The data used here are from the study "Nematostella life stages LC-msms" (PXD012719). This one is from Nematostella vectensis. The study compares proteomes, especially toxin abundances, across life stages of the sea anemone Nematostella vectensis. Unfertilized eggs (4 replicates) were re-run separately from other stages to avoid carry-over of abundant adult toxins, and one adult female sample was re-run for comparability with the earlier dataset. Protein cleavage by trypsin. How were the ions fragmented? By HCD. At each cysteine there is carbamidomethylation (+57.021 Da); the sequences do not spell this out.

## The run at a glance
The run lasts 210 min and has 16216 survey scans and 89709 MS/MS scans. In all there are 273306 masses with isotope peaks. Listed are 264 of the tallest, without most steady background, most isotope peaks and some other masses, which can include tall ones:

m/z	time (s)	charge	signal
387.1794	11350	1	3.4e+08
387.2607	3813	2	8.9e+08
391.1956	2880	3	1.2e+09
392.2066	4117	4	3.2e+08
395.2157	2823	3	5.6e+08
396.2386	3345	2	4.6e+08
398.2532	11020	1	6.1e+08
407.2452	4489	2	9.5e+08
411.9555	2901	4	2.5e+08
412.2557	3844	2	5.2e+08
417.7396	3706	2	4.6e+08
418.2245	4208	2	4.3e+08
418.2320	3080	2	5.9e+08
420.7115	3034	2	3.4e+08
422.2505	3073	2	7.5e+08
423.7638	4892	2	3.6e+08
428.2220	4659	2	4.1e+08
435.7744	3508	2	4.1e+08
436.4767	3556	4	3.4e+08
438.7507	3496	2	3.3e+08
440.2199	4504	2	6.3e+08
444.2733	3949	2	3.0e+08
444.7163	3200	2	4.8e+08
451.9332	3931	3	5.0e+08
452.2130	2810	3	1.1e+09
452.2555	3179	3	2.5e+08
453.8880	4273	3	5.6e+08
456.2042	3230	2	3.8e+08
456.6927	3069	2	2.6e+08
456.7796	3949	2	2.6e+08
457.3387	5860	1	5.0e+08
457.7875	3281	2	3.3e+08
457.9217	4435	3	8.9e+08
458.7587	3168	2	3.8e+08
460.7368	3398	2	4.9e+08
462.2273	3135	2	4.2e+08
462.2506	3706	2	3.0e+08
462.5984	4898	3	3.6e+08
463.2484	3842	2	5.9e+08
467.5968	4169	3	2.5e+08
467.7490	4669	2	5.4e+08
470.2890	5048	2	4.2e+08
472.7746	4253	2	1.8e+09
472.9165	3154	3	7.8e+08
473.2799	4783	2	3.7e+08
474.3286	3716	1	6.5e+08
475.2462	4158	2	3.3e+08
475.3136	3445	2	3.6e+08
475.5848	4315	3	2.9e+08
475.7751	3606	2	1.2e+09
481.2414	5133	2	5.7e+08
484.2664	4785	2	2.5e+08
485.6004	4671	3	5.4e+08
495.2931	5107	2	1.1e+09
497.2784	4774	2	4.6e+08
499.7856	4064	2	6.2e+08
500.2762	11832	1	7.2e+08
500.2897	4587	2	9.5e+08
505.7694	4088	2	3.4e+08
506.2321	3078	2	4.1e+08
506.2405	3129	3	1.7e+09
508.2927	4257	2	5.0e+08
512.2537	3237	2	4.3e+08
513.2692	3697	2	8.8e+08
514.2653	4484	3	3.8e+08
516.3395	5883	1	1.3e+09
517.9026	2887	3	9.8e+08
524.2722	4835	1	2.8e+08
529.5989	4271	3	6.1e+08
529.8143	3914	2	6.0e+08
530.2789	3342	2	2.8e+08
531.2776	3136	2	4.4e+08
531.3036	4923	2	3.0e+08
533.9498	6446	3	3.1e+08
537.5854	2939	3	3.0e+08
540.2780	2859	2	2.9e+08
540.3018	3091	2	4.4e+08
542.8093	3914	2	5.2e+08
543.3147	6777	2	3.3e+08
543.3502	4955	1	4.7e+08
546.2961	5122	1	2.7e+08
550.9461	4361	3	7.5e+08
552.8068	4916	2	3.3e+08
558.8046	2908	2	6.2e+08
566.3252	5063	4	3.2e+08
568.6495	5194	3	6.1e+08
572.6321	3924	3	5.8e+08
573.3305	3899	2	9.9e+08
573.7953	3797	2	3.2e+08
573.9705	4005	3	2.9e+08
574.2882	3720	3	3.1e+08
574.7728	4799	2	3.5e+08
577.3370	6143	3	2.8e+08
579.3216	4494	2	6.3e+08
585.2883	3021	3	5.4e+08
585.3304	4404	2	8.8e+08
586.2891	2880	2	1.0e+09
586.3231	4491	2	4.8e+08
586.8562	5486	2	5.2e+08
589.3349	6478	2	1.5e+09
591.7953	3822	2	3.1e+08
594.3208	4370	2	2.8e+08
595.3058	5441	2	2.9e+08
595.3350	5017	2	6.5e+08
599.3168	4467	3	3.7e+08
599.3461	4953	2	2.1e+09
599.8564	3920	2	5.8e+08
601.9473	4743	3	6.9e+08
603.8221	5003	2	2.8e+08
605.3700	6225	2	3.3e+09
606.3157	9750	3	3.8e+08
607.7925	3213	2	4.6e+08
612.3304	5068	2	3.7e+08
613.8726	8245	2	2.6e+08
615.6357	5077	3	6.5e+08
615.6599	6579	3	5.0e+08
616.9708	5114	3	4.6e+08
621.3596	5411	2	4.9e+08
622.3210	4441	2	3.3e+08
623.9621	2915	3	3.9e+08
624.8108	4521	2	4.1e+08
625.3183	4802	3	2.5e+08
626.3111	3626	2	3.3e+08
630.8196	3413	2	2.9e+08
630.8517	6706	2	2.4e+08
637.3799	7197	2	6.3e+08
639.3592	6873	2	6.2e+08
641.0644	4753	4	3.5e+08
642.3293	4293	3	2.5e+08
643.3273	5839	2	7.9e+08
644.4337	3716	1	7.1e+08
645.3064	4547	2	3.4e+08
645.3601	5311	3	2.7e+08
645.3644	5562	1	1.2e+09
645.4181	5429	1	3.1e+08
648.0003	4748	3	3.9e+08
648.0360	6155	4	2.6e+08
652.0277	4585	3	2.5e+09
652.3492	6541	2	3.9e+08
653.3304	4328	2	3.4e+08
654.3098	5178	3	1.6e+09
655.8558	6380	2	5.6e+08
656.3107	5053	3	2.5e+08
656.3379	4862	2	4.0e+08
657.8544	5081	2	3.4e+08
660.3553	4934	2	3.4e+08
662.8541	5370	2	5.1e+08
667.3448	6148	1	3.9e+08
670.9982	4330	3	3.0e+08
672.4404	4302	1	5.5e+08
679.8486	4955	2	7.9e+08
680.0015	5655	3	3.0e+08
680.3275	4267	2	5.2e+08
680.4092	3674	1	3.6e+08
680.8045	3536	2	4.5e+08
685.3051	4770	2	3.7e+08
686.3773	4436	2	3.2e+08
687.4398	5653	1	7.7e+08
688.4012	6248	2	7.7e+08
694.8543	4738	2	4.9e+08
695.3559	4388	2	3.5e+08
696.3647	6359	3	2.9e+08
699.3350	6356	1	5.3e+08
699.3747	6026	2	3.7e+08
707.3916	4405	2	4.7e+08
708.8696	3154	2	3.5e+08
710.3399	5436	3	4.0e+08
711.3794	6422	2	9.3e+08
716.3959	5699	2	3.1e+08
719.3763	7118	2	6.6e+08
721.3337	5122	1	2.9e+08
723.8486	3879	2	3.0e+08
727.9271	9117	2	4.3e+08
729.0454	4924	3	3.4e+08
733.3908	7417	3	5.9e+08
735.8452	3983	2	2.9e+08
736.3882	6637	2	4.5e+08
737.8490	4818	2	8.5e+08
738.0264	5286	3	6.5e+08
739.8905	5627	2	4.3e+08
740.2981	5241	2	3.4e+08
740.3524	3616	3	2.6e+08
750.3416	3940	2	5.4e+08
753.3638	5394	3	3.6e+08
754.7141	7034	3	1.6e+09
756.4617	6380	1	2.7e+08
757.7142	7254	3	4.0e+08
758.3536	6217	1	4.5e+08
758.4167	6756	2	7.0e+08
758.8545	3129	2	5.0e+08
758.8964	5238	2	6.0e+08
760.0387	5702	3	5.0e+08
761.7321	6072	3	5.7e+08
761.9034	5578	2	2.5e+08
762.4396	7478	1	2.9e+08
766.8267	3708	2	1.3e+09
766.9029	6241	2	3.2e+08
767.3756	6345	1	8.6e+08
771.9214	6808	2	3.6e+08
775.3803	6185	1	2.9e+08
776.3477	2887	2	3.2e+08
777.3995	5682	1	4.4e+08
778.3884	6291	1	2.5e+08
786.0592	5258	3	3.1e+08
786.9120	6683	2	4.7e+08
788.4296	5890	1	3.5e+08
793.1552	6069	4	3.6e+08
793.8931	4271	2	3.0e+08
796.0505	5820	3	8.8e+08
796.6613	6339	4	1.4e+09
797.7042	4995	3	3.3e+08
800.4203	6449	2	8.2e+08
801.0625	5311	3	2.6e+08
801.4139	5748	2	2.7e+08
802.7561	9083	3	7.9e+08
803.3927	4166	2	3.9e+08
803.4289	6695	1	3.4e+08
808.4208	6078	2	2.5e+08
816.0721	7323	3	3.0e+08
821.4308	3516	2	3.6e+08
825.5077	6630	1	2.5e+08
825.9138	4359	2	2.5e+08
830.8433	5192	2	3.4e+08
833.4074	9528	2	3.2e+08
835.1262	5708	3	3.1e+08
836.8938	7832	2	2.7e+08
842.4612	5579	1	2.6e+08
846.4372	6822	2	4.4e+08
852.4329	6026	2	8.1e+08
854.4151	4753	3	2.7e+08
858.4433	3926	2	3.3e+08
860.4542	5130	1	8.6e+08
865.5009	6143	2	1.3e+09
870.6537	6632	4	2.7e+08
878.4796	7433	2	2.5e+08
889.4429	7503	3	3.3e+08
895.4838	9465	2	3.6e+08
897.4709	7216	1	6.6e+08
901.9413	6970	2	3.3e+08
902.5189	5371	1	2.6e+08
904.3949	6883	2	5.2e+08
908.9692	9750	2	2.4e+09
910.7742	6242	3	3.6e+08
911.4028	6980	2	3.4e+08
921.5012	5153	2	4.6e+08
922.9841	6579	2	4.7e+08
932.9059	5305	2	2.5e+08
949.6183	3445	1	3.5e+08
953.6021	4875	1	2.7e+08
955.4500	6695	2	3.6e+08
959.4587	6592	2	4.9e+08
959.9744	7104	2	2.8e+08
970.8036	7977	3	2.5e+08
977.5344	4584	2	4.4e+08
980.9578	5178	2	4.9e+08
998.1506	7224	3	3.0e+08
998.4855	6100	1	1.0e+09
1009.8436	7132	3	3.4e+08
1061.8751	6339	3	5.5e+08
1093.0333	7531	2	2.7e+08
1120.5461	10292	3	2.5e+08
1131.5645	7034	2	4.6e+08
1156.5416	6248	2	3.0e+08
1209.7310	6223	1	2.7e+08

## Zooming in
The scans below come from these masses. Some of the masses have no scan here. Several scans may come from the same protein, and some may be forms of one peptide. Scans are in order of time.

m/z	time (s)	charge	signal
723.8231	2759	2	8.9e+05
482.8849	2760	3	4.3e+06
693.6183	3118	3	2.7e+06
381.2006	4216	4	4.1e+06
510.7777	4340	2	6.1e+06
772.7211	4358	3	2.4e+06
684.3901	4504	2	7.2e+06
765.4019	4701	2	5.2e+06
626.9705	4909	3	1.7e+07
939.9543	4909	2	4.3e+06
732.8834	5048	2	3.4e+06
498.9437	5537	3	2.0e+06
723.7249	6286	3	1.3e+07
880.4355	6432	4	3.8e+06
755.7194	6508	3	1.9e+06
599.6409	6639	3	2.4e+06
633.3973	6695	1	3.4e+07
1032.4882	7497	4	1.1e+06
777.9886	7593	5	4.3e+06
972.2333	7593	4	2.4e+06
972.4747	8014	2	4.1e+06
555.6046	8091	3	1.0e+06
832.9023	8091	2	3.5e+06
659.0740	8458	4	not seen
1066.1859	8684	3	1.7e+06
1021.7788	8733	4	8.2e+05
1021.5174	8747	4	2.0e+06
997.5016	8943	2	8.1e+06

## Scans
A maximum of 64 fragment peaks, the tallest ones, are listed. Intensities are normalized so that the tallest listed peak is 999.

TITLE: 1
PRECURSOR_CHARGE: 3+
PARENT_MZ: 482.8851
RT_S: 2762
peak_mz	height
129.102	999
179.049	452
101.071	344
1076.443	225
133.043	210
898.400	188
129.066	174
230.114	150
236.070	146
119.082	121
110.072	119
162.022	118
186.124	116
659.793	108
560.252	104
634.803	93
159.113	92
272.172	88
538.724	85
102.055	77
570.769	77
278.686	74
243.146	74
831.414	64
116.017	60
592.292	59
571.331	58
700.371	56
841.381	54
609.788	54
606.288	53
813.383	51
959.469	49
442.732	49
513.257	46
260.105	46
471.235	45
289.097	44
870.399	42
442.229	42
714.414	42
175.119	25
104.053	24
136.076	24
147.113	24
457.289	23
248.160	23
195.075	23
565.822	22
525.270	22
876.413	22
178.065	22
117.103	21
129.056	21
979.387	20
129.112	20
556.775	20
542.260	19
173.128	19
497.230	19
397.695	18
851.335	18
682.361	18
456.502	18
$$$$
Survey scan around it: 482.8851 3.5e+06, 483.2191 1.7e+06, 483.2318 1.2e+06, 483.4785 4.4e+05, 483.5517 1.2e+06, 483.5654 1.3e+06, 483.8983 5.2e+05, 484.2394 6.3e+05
Candidates, best first:
* GAGGKPGAMRPCAGC (0.99)
From: Uncharacterized protein (NEMVEDRAFT_v1g118966, A7SHV1)
Ions assigned: a2 101.071; imm M 104.053; b2 129.066; imm R 129.112; imm C(cam) 133.043; y1 179.049; y2 236.070; int. GGK 243.146; int. GAM 260.105; y3-H2O 289.097; b10^2 442.229; int. PGAMR 513.257; b7 525.270; y10^2 538.724; b12^2 570.769; b13^2 606.288; b14^2 634.803; y13^2 659.793; y7 851.335; y9 979.387; y10 1076.443

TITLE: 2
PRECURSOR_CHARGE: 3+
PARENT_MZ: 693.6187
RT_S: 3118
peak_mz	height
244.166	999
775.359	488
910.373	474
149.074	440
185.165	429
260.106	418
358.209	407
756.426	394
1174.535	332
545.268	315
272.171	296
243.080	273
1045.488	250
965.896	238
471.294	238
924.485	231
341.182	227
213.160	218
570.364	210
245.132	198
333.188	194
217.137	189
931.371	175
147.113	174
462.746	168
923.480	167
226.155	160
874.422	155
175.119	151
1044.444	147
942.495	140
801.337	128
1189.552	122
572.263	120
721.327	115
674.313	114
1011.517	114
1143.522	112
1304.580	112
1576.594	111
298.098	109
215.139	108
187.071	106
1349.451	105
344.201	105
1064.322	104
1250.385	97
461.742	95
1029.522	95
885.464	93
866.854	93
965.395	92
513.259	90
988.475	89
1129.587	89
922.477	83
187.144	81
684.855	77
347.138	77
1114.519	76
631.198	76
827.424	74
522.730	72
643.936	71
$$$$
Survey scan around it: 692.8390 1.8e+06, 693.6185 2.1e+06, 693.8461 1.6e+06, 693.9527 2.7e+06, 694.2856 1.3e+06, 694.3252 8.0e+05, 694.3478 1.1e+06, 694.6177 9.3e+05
Candidates, best first:
* MQSMCHDCSGEGEVINPK (0.99)
From: Uncharacterized protein (NEMVEDRAFT_v1g118966, A7SHV1)
Ions assigned: y1 147.113; int. VI-CO 185.165; int. GE 187.071; int. VI 213.160; y2-H2O 226.155; b2-NH3 243.080; y2 244.166; b2 260.106; int. CH 298.098; y3-NH3 341.182; b3 347.138; y3 358.209; y9-H2O^2 462.746; y4 471.294; y5 570.364; y13^2 721.327; y7 756.426; y14^2 801.337; y15^2 866.854; y8 885.464; y16^2 910.373; y9-H2O 924.485; y9 942.495; y17-H2O^2 965.395; y17-NH3^2 965.896; y10-H2O 1011.517; y10 1029.522; y11 1189.552; y12 1304.580

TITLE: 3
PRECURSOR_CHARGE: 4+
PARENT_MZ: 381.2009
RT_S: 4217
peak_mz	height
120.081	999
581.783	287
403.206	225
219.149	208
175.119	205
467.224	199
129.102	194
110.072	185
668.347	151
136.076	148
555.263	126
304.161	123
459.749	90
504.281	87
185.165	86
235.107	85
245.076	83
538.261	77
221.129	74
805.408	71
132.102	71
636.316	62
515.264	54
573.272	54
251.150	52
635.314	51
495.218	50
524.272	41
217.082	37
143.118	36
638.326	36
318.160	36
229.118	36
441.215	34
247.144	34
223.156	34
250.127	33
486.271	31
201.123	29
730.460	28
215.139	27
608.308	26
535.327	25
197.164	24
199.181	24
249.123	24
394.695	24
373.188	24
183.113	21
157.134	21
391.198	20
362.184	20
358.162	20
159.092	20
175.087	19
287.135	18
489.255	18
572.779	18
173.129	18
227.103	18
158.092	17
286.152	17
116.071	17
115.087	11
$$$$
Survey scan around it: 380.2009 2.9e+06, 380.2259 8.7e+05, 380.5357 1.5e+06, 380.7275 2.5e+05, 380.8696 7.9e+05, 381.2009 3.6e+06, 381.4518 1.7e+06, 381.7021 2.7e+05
Candidates, best first:
* FVIDELHLNHER (0.99)
From: ZP domain-containing protein (NEMVEDRAFT_v1g212811, A7SIJ8)
Ions assigned: imm H 110.072; imm F 120.081; y1-NH3 158.092; y1 175.119; int. ID-CO 201.123; int. DE-CO 217.082; a2 219.149; int. LH-CO 223.156; int. ID 229.118; int. DE 245.076; b2 247.144; int. LH 251.150; y2-H2O 286.152; y2-NH3 287.135; y2 304.161; int. IDE 358.162; y6-NH3^2 394.695; y6^2 403.206; y3 441.215; y7^2 459.749; int. DELH 495.218; y8-H2O^2 515.264; y8^2 524.272; y4 555.263; y9-H2O^2 572.779; y9-NH3^2 573.272; y9^2 581.783; y10^2 638.326; y5 668.347; y6 805.408
Probably co-isolated: DFKLPAYER (3+, m/z 380.20): b3 391.198; y3 467.224; b4 504.281; y4 538.261; y5 635.314

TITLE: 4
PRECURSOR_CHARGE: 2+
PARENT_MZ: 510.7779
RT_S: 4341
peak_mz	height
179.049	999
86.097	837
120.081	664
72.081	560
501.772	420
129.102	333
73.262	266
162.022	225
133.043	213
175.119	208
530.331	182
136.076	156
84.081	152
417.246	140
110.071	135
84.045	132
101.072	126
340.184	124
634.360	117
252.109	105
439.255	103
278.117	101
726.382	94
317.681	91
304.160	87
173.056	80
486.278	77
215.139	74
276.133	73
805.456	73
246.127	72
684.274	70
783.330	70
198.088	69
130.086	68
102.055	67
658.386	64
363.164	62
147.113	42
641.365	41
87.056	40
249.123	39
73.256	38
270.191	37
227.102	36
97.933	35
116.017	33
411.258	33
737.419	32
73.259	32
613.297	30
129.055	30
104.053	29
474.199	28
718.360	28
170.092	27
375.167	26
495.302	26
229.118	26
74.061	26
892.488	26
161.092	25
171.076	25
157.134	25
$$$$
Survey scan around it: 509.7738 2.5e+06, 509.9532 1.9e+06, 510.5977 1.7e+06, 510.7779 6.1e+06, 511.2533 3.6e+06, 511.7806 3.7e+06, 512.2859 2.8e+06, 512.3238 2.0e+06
Candidates, best first:
* QSFQLLER (0.99)
From: L-fucose kinase (NEMVEDRAFT_v1g168454, A7SAS0)
Ions assigned: imm E-H2O 84.045; imm L/I 86.097; a1 101.072; imm E 102.055; imm F 120.081; y1 175.119; b2-H2O 198.088; y2 304.160; b3 363.164; y3 417.246; b4-NH3 474.199; parent-H2O^2 501.772; y4 530.331; y5-NH3 641.365; y5 658.386; y6 805.456; y7 892.488

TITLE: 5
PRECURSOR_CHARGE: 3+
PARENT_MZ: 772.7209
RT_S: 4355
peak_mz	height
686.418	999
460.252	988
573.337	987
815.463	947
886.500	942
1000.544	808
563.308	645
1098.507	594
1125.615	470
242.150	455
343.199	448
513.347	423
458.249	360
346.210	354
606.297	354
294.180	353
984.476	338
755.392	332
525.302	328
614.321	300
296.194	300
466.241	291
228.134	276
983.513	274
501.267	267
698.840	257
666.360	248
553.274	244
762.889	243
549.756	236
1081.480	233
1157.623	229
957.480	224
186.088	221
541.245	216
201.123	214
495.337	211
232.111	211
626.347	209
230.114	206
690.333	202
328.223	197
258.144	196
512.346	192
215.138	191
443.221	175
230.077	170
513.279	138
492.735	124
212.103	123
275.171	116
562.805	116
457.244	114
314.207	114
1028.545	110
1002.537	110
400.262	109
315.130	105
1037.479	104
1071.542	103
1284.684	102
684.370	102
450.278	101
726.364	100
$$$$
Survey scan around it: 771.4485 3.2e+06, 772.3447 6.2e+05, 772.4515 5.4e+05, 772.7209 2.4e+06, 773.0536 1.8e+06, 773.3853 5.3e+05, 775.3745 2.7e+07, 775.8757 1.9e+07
Candidates, best first: unknown

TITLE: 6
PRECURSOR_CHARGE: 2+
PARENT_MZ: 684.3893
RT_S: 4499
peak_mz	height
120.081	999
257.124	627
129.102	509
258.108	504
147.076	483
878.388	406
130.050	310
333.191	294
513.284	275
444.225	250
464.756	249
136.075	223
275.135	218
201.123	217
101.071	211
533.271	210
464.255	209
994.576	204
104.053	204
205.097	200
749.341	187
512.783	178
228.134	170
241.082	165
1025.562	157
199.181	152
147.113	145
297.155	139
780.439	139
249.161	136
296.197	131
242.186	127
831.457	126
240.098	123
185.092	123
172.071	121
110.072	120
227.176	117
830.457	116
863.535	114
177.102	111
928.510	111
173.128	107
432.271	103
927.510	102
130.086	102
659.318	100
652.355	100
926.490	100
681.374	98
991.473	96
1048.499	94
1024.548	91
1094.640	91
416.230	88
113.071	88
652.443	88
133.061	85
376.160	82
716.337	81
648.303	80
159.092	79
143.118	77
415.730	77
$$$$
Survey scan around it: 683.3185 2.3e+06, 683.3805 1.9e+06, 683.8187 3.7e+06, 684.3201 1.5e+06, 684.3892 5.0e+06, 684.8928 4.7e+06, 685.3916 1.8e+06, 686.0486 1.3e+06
Candidates, best first:
* VTIKPIGPGMVQQ (0.99)
From: Uncharacterized protein (NEMVEDRAFT_v1g118966, A7SHV1)
Ions assigned: imm Q 101.071; imm M 104.053; y1-NH3 130.050; y1 147.076; a2 173.128; b2 201.123; y2-H2O 257.124; y2-NH3 258.108; y2 275.135; b3-H2O 296.197; b9^2 432.271; b6 652.443; y6 659.318; y7 716.337; b9 863.535; b10 994.576

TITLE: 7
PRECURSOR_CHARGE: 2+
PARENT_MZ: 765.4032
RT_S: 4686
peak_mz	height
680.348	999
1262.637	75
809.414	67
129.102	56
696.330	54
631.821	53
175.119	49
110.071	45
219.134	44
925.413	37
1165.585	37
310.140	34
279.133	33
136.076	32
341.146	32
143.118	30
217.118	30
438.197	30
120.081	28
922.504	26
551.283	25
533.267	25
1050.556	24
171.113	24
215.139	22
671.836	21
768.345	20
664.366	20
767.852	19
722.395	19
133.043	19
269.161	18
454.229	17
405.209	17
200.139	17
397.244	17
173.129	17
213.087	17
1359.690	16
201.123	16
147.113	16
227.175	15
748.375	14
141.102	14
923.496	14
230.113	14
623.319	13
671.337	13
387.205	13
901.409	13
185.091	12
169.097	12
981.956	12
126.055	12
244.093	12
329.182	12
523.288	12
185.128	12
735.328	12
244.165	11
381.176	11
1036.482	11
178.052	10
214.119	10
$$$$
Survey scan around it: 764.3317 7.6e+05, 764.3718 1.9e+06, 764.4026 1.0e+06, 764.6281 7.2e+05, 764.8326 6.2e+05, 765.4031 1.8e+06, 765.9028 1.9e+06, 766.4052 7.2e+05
Candidates, best first:
* VAPPDQILYQTER (0.99)
From: Malectin domain-containing protein (NEMVEDRAFT_v1g179566, A7RLY6)
Ions assigned: imm Y 136.076; int. AP-CO 141.102; a2 143.118; int. AP 169.097; b2 171.113; y1 175.119; int. PD-CO 185.091; int. PD 213.087; int. IL 227.175; int. QT 230.113; int. DQ 244.093; int. PPD 310.140; int. PDQ 341.146; int. APPD 381.176; y3 405.209; int. PPDQ 438.197; int. PDQI 454.229; y4 533.267; int. PPDQI 551.283; y10^2 631.821; int. PPDQIL 664.366; y11-H2O^2 671.337; y11-NH3^2 671.836; y11^2 680.348; y5 696.330; y6 809.414; y7 922.504; y8 1050.556; y9 1165.585; y10 1262.637; y11 1359.690

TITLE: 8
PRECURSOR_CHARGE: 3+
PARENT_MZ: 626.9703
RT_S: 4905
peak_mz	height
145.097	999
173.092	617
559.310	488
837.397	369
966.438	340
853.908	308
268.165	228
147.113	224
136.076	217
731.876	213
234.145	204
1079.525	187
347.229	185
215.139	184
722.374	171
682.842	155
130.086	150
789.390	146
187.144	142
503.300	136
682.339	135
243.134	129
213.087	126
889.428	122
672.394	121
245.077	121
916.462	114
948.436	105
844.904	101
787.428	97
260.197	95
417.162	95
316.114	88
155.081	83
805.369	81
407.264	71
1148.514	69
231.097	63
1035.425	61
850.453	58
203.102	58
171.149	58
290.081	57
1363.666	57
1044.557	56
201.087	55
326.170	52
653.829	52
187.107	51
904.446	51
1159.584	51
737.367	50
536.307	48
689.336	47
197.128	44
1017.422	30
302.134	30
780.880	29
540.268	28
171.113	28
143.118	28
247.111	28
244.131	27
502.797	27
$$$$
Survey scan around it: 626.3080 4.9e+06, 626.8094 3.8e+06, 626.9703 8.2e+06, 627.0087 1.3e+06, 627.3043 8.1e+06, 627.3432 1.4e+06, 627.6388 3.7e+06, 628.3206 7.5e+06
Candidates, best first:
* TAEDVGFDKEDIPDLSK (0.99)
From: ENTH domain-containing protein (NEMVEDRAFT_v1g129323, A7SS13)
Ions assigned: y1-NH3 130.086; a2 145.097; y1 147.113; b2-H2O 155.081; b2 173.092; int. AE 201.087; int. PD 213.087; y2 234.145; int. DK 244.131; int. ED 245.077; b3 302.134; int. AED 316.114; int. DIP 326.170; y3 347.229; b4 417.162; y5 559.310; y11^2 653.829; y6 672.394; y12^2 682.339; y12^2 M+1 682.842; y13^2 731.876; y14-NH3^2 780.880; y14^2 789.390; y15-H2O^2 844.904; y15^2 853.908; y16^2 889.428; y8 916.462; y9 1044.557; y10 1159.584; y12 1363.666

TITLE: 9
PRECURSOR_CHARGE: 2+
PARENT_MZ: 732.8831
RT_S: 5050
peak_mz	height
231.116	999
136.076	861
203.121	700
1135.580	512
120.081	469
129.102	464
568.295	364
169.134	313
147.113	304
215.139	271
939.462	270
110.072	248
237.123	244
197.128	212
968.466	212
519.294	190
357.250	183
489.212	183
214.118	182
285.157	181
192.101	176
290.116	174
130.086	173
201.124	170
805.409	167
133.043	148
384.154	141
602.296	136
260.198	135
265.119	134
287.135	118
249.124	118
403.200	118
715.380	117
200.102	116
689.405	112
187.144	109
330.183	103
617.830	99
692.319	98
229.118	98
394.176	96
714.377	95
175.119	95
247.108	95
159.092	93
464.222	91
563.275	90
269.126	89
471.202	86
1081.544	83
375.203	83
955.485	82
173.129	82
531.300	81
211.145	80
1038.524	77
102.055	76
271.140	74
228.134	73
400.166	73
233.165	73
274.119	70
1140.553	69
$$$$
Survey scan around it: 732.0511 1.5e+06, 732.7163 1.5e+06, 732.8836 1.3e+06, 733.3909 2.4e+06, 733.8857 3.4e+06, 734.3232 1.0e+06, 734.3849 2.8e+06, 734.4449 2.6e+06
Candidates, best first:
* MVVPVGCTYTPLK (0.99)
From: Protein transport protein SEC23 (NEMVEDRAFT_v1g187740, A7SB00)
Ions assigned: y1-H2O 129.102; y1-NH3 130.086; imm C(cam) 133.043; imm Y 136.076; y1 147.113; a2 203.121; b2 231.116; y2 260.198; b3 330.183; y3 357.250; y10^2 568.295; y11^2 617.830; y8 939.462; y9 1038.524; y10 1135.580

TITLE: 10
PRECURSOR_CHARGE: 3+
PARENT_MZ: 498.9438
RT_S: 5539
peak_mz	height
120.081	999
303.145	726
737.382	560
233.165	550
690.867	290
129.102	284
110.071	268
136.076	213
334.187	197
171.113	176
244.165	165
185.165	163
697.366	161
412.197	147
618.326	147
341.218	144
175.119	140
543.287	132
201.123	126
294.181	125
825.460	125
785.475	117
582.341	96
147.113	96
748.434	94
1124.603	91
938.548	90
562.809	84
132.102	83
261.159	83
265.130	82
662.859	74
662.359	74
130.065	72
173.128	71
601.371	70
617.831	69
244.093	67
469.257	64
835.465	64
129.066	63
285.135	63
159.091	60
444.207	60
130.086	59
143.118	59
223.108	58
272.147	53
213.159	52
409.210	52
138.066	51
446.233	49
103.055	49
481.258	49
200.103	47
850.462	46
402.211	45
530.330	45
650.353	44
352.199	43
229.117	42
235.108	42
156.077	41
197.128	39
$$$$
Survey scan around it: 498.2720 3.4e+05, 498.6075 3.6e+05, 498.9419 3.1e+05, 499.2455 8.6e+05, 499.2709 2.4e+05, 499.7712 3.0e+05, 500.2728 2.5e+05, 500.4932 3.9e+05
Candidates, best first:
* LGAQGEIKDIFFR selected as M+1 (0.99)
From: L-fucose kinase (NEMVEDRAFT_v1g168454, A7SAS0)
Ions assigned: imm F 120.081; a2 143.118; b2 171.113; y1 175.119; b4-H2O 352.199; y3 469.257; y9^2 562.809; y4 582.341; y10-H2O^2 617.831; y10-NH3^2 618.326; y11^2 662.359; y11^2 M+1 662.859; y12^2 690.867; y5 697.366; y6 825.460; y7 938.548; y9 1124.603

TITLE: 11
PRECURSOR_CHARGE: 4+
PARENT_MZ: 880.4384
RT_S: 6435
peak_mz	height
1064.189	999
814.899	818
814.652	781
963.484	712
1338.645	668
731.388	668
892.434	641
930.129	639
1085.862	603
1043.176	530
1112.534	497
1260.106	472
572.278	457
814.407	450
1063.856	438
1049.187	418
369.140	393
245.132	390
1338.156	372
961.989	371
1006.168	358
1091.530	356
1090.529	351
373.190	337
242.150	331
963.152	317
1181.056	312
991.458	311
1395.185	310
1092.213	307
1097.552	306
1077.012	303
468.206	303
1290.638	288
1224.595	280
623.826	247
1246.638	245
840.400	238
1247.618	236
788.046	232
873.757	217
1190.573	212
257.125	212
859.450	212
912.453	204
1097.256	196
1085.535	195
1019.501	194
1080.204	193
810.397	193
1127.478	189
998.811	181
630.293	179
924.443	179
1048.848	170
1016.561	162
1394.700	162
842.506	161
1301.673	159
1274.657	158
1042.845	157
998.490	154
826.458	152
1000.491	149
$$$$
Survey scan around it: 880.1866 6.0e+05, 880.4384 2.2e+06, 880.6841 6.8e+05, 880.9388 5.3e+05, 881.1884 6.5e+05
Candidates, best first: unassigned

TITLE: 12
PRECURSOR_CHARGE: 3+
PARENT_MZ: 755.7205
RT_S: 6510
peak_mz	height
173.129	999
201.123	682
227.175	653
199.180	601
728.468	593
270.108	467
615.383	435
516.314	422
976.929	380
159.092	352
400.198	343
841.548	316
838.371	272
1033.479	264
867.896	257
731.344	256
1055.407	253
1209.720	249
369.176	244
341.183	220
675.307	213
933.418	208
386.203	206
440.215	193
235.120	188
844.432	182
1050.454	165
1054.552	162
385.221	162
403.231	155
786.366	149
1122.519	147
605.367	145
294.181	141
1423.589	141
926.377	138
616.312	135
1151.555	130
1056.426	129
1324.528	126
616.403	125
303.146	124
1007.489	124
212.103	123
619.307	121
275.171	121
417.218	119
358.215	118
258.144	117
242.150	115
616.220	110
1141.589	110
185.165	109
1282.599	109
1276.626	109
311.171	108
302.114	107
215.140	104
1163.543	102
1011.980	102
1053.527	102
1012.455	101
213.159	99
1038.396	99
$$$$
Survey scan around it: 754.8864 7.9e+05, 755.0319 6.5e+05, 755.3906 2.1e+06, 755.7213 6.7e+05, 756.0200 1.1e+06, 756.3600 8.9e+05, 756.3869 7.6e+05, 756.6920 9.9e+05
Candidates, best first:
* GEGDQEPNVEPGDVILVIQQK selected as M+1 (0.99)
From: Uncharacterized protein (NEMVEDRAFT_v1g118966, A7SHV1)
Ions assigned: y2-NH3 258.144; int. PGD 270.108; y2 275.171; int. PNV 311.171; int. PGDV 369.176; y3-H2O 385.221; y3-NH3 386.203; y3 403.231; int. EPNV 440.215; y4 516.314; y11^2 605.367; y5 615.383; b6 616.220; y6 728.468; y7 841.548; b9 926.377; b10-NH3 1038.396; y11 1209.720; b13 1324.528; b14 1423.589

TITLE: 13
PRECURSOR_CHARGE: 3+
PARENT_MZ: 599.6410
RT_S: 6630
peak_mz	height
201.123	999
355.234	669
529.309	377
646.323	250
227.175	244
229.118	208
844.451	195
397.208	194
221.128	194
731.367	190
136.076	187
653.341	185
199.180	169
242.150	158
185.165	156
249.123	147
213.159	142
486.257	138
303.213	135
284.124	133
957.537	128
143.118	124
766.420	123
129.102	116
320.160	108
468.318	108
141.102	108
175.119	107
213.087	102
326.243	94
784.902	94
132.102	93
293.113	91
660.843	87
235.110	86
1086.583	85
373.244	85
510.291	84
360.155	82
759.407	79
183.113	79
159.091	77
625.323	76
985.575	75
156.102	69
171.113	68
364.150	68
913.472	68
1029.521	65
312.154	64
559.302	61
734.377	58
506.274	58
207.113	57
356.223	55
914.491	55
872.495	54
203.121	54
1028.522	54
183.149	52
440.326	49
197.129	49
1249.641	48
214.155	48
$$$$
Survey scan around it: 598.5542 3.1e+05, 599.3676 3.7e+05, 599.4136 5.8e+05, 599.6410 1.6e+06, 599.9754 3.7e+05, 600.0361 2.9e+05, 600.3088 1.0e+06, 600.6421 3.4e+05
Candidates, best first:
* DITFAYEILSDPEKR (0.99)
From: Uncharacterized protein (NEMVEDRAFT_v1g118966, A7SHV1)
Ions assigned: imm Y 136.076; y1 175.119; a2 201.123; b2 229.118; y2 303.213; b3-H2O 312.154; int. TFA 320.160; int. AYE 364.150; y4 529.309; y10^2 625.323; y11^2 660.843; y6 731.367; y12^2 734.377; y13^2 784.902; y7 844.451; y8 957.537; y9 1086.583; y10 1249.641

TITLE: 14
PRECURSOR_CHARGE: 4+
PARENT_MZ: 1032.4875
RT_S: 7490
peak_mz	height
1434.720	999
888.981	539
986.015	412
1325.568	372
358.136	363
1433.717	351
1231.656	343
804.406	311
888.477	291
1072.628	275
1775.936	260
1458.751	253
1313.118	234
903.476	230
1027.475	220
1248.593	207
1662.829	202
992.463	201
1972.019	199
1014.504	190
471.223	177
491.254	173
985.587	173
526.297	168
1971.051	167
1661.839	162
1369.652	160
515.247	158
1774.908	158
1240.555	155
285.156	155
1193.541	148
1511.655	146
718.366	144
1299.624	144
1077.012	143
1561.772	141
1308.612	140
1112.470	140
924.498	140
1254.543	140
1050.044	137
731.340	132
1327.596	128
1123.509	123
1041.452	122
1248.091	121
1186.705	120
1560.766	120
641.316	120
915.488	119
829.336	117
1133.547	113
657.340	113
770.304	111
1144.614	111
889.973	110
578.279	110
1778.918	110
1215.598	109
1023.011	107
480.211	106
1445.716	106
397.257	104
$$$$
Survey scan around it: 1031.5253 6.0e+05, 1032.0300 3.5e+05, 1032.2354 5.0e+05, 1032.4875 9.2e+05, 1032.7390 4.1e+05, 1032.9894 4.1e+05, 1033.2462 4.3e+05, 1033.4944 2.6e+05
Candidates, best first:
* VNPSQTHNNMMAWGQDN[+0.9840]TGAPVLTDDVSLQVFMEHLK selected as M+1 (0.50)
* VNPSQTHNNMMAWGQDNTGAPVLTDDVSLQVFMEHLK selected as M+2 (0.35)
The extra dalton could be deamidation or an isotope peak.
From: Protein transport protein SEC23 (NEMVEDRAFT_v1g187740, A7SB00)
Ions assigned (best match): y3 397.257; y4 526.297; int. PVLTDD 641.316; y5 657.340; y6 804.406; y7 903.476; y17^2 986.015; b9 992.463; y8-NH3 1014.504; y19^2 1050.044; b10 1123.509; y9 1144.614; y22^2 1215.598; y10 1231.656; b11 1254.543; y24-NH3^2 1299.624; b12 1325.568; b13 1511.655; y13 1560.766; y13 M+1 1561.772; y14 1661.839; y14 M+1 1662.829; y15 1774.908; y17 1971.051

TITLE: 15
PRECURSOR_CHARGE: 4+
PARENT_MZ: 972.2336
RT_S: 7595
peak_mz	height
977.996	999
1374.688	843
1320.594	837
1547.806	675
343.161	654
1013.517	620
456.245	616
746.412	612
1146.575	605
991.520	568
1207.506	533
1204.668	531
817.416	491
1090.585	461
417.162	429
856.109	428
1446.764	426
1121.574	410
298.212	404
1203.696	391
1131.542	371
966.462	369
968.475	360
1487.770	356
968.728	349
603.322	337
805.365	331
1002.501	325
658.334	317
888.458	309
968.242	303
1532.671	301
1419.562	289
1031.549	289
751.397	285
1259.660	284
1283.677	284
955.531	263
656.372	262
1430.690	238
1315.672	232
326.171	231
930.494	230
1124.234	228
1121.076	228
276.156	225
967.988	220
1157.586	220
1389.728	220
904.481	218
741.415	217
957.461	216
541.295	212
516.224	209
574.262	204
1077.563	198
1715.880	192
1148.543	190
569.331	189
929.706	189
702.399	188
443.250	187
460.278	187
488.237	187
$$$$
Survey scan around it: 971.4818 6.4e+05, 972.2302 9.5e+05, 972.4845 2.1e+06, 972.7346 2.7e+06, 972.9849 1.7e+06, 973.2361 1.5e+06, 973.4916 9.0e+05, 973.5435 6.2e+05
Candidates, best first:
* TAEDVGFDKEDIPDLSKAPNSLLDALENHYQALEK (0.99)
From: ENTH domain-containing protein (NEMVEDRAFT_v1g129323, A7SS13)
Ions assigned: y2 276.156; int. DIP 326.171; b4 417.162; y4-NH3 443.250; y4 460.278; a5 488.237; b5 516.224; int. PDLSK 541.295; y11^2 658.334; y6 751.397; y23^3 856.109; y7 888.458; b18-H2O^2 957.461; b18^2 966.462; y17^2 977.996; y8 1002.501; y18^2 1013.517; y19^2 1077.563; y20^2 1121.076; y20^2 M+1 1121.574; y30^3 1124.234; y9 1131.542; b11 1207.506; y11 1315.672; b12 1320.594; y12 1430.690; b14 1532.671

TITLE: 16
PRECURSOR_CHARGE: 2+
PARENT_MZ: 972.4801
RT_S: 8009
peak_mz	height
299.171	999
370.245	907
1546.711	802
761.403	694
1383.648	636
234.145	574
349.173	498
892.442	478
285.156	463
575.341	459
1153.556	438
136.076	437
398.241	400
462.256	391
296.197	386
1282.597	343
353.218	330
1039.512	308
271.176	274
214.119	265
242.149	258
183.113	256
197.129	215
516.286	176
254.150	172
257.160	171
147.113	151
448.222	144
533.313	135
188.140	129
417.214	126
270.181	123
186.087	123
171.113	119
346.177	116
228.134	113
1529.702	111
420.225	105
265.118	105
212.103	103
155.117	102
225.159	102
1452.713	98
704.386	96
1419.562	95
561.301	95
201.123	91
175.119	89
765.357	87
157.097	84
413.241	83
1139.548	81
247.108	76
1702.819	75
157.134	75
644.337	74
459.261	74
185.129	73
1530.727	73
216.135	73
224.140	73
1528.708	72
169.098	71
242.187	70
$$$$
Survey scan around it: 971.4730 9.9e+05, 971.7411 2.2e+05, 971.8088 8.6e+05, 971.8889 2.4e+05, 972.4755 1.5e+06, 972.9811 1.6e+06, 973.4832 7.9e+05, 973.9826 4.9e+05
Candidates, best first:
* GALGVYTENFMGELLDSK (0.90)
From: DUF885 domain-containing protein (NEMVEDRAFT_v1g243116, A7S620)
Ions assigned: imm Y 136.076; y1 147.113; int. GV 157.097; int. AL-CO 157.134; int. LG 171.113; int. AL 185.129; y2-H2O 216.135; b3-H2O 224.140; y2 234.145; b3 242.149; int. YT-H2O 247.108; int. YT 265.118; int. LGV 270.181; a4 271.176; b4 299.171; y3 349.173; a5 370.245; b5 398.241; int. GELL 413.241; y4 462.256; b6 561.301; y5 575.341; b7-H2O 644.337; y6 704.386; y7 761.403; y8 892.442; y9 1039.512; y10 1153.556; y11 1282.597; y12 1383.648; y13-H2O 1528.708; y13-H2O M+1 1529.702; y13 1546.711

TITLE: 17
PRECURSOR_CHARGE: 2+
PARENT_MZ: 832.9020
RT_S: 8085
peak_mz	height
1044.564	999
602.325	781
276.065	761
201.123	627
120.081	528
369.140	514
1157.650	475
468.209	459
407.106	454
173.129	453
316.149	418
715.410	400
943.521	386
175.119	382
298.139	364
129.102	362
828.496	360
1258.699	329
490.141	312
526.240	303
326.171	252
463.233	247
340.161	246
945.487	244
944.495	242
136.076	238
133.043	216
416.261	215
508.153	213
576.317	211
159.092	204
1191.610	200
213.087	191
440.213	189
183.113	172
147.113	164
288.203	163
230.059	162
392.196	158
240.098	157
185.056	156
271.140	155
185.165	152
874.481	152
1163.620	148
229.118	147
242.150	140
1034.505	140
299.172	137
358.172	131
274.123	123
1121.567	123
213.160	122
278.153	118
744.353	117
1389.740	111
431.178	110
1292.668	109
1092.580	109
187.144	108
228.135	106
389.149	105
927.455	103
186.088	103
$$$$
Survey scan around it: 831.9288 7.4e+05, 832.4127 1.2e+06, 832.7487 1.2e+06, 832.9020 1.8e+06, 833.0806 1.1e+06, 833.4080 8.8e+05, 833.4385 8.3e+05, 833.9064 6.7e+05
Candidates, best first:
* CDMTLTDLLGELQR (0.99)
From: Protein transport protein SEC23 (NEMVEDRAFT_v1g187740, A7SB00)
Ions assigned: a1 133.043; y1 175.119; b2 276.065; b3 407.106; y3 416.261; b4-H2O 490.141; b4 508.153; y5 602.325; y6 715.410; y7 828.496; y8 943.521; y9 1044.564; y10 1157.650; y11 1258.699; y12 1389.740
Probably co-isolated: LSDIDVFEFHEAFAGQILANMK (3+, m/z 832.42): y1 147.113; b2 201.123; y2 278.153; b3 316.149; y3 392.196; y4 463.233; y5 576.317; y8 874.481; y10 1092.580; y11 1163.620; y12 1292.668

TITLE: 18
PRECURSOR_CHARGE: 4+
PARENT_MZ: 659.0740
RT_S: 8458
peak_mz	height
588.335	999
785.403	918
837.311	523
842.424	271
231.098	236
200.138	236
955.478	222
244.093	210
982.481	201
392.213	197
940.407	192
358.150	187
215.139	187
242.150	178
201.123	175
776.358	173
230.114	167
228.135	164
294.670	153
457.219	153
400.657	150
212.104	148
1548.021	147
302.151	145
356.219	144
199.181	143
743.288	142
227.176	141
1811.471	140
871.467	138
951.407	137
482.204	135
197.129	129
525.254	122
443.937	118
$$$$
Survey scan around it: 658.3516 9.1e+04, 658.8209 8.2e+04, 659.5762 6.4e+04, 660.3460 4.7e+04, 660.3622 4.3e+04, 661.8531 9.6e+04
Candidates, best first:
* CDMTLTDLLGELQRDPWPVSTGK selected as M+1 (0.60)
From: Protein transport protein SEC23 (NEMVEDRAFT_v1g187740, A7SB00), if the peptide is right
Ions assigned: y6^2 294.670; y4 392.213; y6 588.335; y14^2 785.403; b7 837.311; y8 871.467

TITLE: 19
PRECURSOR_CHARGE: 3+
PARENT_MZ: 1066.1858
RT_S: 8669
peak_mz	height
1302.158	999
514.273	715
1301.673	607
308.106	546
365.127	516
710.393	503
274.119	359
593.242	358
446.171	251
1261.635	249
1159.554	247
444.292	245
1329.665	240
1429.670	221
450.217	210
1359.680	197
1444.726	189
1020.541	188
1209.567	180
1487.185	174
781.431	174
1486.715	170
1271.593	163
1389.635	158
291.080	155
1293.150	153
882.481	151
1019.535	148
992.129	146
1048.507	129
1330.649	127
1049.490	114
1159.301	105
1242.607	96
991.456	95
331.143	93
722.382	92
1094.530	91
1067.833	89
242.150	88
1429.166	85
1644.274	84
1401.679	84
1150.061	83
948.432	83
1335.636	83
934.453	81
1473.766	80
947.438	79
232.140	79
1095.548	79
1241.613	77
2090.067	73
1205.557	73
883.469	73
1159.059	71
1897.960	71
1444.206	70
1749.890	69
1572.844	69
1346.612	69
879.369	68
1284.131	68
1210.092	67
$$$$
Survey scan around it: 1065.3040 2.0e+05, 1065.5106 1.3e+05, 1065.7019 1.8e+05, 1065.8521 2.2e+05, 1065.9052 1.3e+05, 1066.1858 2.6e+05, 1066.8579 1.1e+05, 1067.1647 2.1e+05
Candidates, best first:
* FCGLDPSTTATFFFEIVNQHTAPVPQGGR selected as M+2 (0.90)
From: Protein transport protein SEC23 (NEMVEDRAFT_v1g187740, A7SB00)
Ions assigned: y2 232.140; b2 308.106; int. CGL 331.143; b3 365.127; int. CGLD 446.171; y5 514.273; b5 593.242; y7 710.393; y8 781.431; y9 882.481; y10 1019.535; y10 M+1 1020.541; y12 1261.635; y24-NH3^2 1293.150; y27^2 1444.206; y16 1749.890

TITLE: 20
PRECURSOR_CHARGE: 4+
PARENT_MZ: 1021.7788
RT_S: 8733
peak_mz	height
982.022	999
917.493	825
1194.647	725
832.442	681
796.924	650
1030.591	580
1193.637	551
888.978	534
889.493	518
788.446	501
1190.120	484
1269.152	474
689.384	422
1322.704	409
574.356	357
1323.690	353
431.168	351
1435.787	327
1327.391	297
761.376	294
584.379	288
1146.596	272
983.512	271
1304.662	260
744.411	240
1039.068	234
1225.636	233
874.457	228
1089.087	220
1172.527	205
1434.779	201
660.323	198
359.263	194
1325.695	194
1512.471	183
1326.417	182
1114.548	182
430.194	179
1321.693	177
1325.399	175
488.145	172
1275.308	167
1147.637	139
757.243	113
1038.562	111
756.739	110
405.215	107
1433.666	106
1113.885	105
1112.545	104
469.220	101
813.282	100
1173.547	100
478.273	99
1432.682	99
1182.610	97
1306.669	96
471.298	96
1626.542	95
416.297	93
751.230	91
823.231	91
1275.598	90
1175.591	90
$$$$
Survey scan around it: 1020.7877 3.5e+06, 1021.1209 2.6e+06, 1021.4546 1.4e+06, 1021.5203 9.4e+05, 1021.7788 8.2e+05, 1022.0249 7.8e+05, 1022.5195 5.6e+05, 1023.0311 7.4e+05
Candidates, best first:
* LFPIICPFGEEELSASDTLWLAGVTTSRPFTDDKLR selected as M+2 (0.90)
From: L-fucose kinase (NEMVEDRAFT_v1g168454, A7SAS0)
Ions assigned: y3 416.297; b4 471.298; b5 584.379; b6 744.411; y14^2 796.924; y15^2 832.442; y16^2 888.978; y17^2 982.022; y18^2 1038.562; y18^2 M+1 1039.068; y19^2 1089.087; y20^2 1146.596; y21^2 1190.120; y22^2 1225.636; y23^2 1269.152; y24^2 1325.695; b12 1432.682

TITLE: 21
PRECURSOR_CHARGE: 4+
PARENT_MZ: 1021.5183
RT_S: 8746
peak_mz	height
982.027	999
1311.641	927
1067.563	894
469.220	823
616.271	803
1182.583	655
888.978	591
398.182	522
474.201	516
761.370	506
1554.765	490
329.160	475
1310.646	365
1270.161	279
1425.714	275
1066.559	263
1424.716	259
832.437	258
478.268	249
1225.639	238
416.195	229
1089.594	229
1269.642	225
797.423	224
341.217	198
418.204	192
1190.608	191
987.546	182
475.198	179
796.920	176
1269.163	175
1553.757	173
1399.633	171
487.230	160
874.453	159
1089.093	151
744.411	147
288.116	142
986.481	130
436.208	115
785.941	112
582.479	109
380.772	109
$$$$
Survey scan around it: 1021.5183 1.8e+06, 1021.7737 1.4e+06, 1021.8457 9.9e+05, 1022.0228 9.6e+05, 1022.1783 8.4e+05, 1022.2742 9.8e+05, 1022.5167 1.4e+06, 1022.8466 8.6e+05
Candidates, best first:
* LFPIICPFGEEELSASDTLWLAGVTTSRPFTDDKLR selected as M+1 (0.60)
From: L-fucose kinase (NEMVEDRAFT_v1g168454, A7SAS0), if the peptide is right
Ions assigned: b6 744.411; y14^2 796.920; y14^2 M+1 797.423; y15^2 832.437; y16^2 888.978; y17^2 982.027; y19^2 1089.093; y19^2 M+1 1089.594; y22^2 1225.639; y23^2 1269.163

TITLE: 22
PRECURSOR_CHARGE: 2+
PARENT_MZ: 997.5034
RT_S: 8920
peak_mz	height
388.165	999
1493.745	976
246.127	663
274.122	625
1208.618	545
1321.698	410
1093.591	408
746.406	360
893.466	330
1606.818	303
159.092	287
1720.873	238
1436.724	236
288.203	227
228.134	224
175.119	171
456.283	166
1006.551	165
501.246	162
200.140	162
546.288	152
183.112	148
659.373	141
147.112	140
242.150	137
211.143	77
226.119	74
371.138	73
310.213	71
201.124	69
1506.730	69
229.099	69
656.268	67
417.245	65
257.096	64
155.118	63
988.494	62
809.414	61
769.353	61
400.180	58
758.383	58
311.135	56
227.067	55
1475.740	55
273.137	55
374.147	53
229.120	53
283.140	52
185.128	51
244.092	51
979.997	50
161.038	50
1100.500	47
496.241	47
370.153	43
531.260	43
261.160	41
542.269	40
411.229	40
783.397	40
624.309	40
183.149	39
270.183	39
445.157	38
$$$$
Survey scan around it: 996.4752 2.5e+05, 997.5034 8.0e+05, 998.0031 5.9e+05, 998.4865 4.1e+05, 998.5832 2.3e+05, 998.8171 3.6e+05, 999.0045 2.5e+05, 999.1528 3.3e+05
Candidates, best first:
* CLNLGDLDSLFSLEEIR (0.99)
From: cyclin-dependent kinase (NEMVEDRAFT_v1g84454, A7RK70)
Ions assigned: y1 175.119; int. SL-H2O 183.112; int. LN-CO 200.140; int. SL 201.124; int. LN 228.134; int. DL 229.120; a2 246.127; int. LF 261.160; b2 274.122; y2 288.203; b3-H2O 370.153; b3-NH3 371.138; b3 388.165; int. NLGD 400.180; y3 417.245; b4 501.246; y4 546.288; b6-NH3 656.268; y5 659.373; y6 746.406; b7-NH3 769.353; y7 893.466; parent-H2O^2 988.494; y8 1006.551; y9 1093.591; y10 1208.618; y11 1321.698; y12 1436.724; y13-H2O 1475.740; y13 1493.745; y14 1606.818; y15 1720.873

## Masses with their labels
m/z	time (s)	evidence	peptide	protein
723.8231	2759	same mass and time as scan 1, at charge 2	GAGGKPGAMRPCAGC	Uncharacterized protein (A7SHV1)
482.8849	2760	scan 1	GAGGKPGAMRPCAGC	Uncharacterized protein (A7SHV1)
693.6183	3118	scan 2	MQSMCHDCSGEGEVINPK	Uncharacterized protein (A7SHV1)
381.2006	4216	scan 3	FVIDELHLNHER	ZP domain-containing protein (A7SIJ8)
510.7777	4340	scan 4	QSFQLLER	L-fucose kinase (A7SAS0)
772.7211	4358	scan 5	unlabelled	-
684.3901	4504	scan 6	VTIKPIGPGMVQQ	Uncharacterized protein (A7SHV1)
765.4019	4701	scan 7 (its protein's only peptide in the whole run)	VAPPDQILYQTER	Malectin domain-containing protein (A7RLY6) (rests on one peptide)
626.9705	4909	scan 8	TAEDVGFDKEDIPDLSK	ENTH domain-containing protein (A7SS13)
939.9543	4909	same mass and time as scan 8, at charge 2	TAEDVGFDKEDIPDLSK	ENTH domain-containing protein (A7SS13)
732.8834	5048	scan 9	MVVPVGCTYTPLK	Protein transport protein SEC23 (A7SB00)
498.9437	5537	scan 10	LGAQGEIKDIFFR selected as M+1	L-fucose kinase (A7SAS0)
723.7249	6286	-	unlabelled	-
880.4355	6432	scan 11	unlabelled	-
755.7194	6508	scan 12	GEGDQEPNVEPGDVILVIQQK selected as M+1	Uncharacterized protein (A7SHV1)
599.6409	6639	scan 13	DITFAYEILSDPEKR	Uncharacterized protein (A7SHV1)
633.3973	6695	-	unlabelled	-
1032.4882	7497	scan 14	VNPSQTHNNMMAWGQDN[+0.9840]TGAPVLTDDVSLQVFMEHLK selected as M+1 (uncertain)	Protein transport protein SEC23 (A7SB00)
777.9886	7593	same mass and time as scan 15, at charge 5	TAEDVGFDKEDIPDLSKAPNSLLDALENHYQALEK	ENTH domain-containing protein (A7SS13)
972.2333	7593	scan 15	TAEDVGFDKEDIPDLSKAPNSLLDALENHYQALEK	ENTH domain-containing protein (A7SS13)
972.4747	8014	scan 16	GALGVYTENFMGELLDSK	DUF885 domain-containing protein (A7S620)
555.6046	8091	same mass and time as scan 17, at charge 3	CDMTLTDLLGELQR	Protein transport protein SEC23 (A7SB00)
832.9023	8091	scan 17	CDMTLTDLLGELQR	Protein transport protein SEC23 (A7SB00)
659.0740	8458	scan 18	CDMTLTDLLGELQRDPWPVSTGK selected as M+1 (uncertain)	Protein transport protein SEC23 (A7SB00), if the peptide is right
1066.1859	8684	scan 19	FCGLDPSTTATFFFEIVNQHTAPVPQGGR selected as M+2	Protein transport protein SEC23 (A7SB00)
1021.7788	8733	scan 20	LFPIICPFGEEELSASDTLWLAGVTTSRPFTDDKLR selected as M+2	L-fucose kinase (A7SAS0)
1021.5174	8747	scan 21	LFPIICPFGEEELSASDTLWLAGVTTSRPFTDDKLR selected as M+1 (uncertain)	L-fucose kinase (A7SAS0), if the peptide is right
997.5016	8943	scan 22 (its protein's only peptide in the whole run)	CLNLGDLDSLFSLEEIR	cyclin-dependent kinase (A7RK70) (rests on one peptide)

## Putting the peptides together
- Scans 1, 2, 6, 12 and 13: 5 peptides of Uncharacterized protein (NEMVEDRAFT_v1g118966, A7SHV1). These scans cover residues 46-60, 144-158, 165-195 and 231-251 of its 406 residues.
- Scans 4, 10 and 20: 3 peptides of L-fucose kinase (NEMVEDRAFT_v1g168454, A7SAS0). These scans cover residues 196-208, 486-521 and 602-609 of its 1040 residues. Scan 21 may belong here too.
- Scans 8 and 15: 2 peptides of ENTH domain-containing protein (NEMVEDRAFT_v1g129323, A7SS13). These scans cover residues 164-198 of its 207 residues.
- Scans 9, 14, 17 and 19: 4 peptides of Protein transport protein SEC23 (NEMVEDRAFT_v1g187740, A7SB00). These scans cover residues 34-46, 240-253, 452-480 and 725-761 of its 769 residues. Scan 18 may belong here too.